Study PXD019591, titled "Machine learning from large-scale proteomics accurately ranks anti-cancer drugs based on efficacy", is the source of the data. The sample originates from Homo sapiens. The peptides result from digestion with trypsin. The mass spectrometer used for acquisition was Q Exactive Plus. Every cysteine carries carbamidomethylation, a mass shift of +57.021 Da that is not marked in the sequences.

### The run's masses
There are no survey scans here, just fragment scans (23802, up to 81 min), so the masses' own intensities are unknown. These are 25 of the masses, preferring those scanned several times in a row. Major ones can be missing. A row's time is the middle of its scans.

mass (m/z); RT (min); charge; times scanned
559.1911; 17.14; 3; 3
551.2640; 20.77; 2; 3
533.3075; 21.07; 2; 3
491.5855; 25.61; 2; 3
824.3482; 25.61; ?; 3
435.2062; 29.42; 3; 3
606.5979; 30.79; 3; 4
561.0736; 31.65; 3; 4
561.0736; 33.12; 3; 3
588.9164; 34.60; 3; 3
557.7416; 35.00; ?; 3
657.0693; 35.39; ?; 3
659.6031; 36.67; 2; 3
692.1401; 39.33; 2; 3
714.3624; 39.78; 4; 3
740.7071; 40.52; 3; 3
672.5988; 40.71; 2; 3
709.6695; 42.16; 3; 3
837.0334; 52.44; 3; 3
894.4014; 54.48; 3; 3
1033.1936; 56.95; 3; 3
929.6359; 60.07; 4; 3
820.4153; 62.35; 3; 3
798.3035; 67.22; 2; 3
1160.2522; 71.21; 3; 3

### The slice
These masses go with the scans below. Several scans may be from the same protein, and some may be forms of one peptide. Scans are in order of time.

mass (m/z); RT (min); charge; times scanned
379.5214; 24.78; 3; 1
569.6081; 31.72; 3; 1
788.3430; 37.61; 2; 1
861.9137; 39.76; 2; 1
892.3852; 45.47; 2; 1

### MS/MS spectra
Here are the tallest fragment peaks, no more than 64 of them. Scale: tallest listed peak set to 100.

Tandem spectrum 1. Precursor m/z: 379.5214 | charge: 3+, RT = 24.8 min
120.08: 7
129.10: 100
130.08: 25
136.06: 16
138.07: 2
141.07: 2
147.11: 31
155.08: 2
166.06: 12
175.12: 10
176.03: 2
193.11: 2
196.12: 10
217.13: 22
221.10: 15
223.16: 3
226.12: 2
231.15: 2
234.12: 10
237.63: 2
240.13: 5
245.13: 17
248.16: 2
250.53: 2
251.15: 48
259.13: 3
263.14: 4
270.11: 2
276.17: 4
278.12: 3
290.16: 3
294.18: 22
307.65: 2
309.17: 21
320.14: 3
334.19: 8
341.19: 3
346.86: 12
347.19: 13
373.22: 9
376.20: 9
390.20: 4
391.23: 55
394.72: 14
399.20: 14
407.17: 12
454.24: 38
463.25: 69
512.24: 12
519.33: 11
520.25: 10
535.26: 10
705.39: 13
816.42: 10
Peak annotations: y1 at 147.11, y2 at 294.18, y3 at 391.23, y3^2+ at 196.12, y4 at 519.33, y6 at 705.39, y8^2+ at 512.24, b2 at 251.15, y1-H2O at 129.10, y1-NH3 at 130.08, y2-H2O at 276.17, y3-H2O at 373.22, y7-H3PO4^2+ at 394.72, y8-H3PO4^2+ at 463.25, b3-H3PO4 at 334.19, b5-H3PO4 at 520.25, a2 at 223.16, precursor-H3PO4^3+ at 346.86, internal PF-CO at 217.13, internal PF at 245.13, immonium F at 120.08, precursor-H3PO4^3+ iso1 at 347.19
Top hit: LHT(+79.97)GEKPFK - more likely than not; alternatively IHT(+79.97)GEKPFK - less likely

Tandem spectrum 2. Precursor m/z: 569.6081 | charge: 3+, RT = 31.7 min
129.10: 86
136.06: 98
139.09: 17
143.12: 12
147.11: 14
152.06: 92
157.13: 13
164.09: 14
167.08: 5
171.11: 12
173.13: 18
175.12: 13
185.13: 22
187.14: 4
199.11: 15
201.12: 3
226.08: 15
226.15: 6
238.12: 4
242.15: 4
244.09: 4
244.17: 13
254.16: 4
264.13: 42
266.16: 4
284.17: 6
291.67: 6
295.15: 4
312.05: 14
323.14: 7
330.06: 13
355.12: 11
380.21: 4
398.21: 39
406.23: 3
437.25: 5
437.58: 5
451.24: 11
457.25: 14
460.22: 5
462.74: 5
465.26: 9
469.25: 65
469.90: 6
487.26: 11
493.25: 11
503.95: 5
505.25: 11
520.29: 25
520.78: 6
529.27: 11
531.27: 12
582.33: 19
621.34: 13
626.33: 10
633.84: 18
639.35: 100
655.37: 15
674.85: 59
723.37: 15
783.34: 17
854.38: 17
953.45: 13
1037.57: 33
Peak annotations: y1 at 147.11, y2 at 284.17, y4 at 398.21, y5 at 469.25, y6 at 582.33, y6^2+ at 291.67, y7 at 639.35, y11 at 1037.57, y2-H2O at 266.16, y4-H2O at 380.21, b3-H3PO4 at 244.09, internal GLA at 242.15
Top hit: S(+79.97)SSEAKPTSLGLAGGHK - less likely; alternatively SS(+79.97)SEAKPTSLGLAGGHK - less likely; alternatively SSS(+79.97)EAKPTSLGLAGGHK - less likely; alternatively SSSEAKPTS(+79.97)LGLAGGHK - less likely

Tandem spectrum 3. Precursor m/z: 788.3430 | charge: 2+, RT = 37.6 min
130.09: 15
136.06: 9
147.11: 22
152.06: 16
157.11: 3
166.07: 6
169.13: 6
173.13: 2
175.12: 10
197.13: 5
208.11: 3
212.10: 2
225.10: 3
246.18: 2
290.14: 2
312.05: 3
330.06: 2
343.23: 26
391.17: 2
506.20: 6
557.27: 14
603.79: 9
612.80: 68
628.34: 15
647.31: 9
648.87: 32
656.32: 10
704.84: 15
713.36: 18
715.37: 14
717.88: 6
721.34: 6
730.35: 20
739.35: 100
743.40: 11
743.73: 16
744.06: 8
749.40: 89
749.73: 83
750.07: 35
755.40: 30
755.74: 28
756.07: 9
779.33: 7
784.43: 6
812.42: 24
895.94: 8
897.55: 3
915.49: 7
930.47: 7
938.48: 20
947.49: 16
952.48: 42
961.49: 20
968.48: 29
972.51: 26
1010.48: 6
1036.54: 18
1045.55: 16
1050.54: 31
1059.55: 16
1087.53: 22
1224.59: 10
Peak annotations: y1 at 175.12, y2 at 290.14, y5 at 628.34, y6 at 715.37, y8 at 915.49, y9 at 972.51, y10 at 1087.53, y11 at 1224.59, y11^2+ at 612.80, y12^2+ at 656.32, y13^2+ at 704.84, y1-H2O at 157.11, y11-H2O^2+ at 603.79, y12-H2O^2+ at 647.31, b4-H3PO4 at 391.17, b5-H3PO4 at 506.20, precursor-H3PO4^2+ at 739.35, precursor-H2O^2+ at 779.33
Top hit: S(+79.97)PSHDGSLSPLQDR - almost certain

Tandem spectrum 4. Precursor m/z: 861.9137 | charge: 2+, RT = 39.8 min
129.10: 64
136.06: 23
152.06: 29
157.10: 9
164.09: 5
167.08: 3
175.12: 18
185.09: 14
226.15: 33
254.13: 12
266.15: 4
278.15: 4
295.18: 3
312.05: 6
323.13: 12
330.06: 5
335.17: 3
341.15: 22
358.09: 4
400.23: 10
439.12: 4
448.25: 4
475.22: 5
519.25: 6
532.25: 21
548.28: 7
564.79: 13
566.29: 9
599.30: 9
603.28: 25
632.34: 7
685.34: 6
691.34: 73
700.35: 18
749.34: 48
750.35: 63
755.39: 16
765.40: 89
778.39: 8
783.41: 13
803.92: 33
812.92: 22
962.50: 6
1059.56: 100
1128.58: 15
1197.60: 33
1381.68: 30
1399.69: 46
Peak annotations: y1 at 175.12, y4 at 475.22, y5 at 532.25, y6 at 603.28, y7 at 750.35, y9 at 962.50, y10 at 1059.56, y14^2+ at 749.34, b2 at 226.15, y11-H3PO4 at 1128.58, y11-H3PO4^2+ at 564.79, y14-H3PO4 at 1399.69, y14-H3PO4^2+ at 700.35, b6-H3PO4 at 566.29, precursor-H3PO4^2+ at 812.92, internal PS-CO at 157.10, internal PS-H2O at 167.08, internal PS at 185.09, internal PSSS(+79.97) at 439.12
Top hit: PKPSSS(+79.97)PVIFAGGQDR - highly likely

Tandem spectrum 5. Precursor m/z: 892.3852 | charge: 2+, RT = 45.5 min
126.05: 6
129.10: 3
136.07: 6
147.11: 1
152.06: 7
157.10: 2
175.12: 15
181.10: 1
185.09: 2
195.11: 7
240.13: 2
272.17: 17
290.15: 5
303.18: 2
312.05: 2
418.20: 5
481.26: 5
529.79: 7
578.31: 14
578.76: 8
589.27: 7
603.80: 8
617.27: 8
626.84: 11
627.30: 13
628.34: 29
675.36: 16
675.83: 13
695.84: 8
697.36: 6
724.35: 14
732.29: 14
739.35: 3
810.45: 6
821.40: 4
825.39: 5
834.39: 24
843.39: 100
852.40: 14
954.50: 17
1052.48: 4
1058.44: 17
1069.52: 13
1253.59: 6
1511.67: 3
Against scan 3, this peptide measures about 208.08 Da heavier. Shared peaks include scan 3's y1, y2 and y5.
Peak annotations: y1 at 175.12, y2 at 290.15, y3 at 418.20, y5 at 628.34, y9 at 1052.48, b6 at 617.27, b7 at 732.29, y6-H3PO4 at 697.36, y7-H3PO4 at 810.45, y9-H3PO4 at 954.50, y10-H3PO4 at 1069.52, y11-H3PO4^2+ at 603.80, y13-H3PO4^2+ at 695.84, y14-H3PO4^2+ at 739.35, b11-H3PO4 at 1058.44, b15-H3PO4 at 1511.67, a2 at 181.10, a6 at 589.27, precursor-H3PO4^2+ at 843.39, internal PS-CO at 157.10, internal PS at 185.09
Top hit: (-17.03)-QPSPSHDGSLS(+79.97)PLQDR - almost certain

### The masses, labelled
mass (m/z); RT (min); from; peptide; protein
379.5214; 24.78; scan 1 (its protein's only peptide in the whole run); LHT(+79.97)GEKPFK (I or L uncertain); ZNF184 (or a close relative) (rests on one peptide)
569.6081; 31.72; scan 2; S(+79.97)SSEAKPTSLGLAGGHK (site uncertain); CIC
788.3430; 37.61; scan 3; S(+79.97)PSHDGSLSPLQDR; PPP1R14A
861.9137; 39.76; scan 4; PKPSSS(+79.97)PVIFAGGQDR; PCBP2
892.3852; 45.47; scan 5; (-17.03)-QPSPSHDGSLS(+79.97)PLQDR; PPP1R14A

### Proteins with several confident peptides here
- Scans 3 and 5: 2 peptides of Protein phosphatase 1 regulatory subunit 14A (PPP1R14A, Q96A00). These scans cover residues 126-141 of its 147 residues.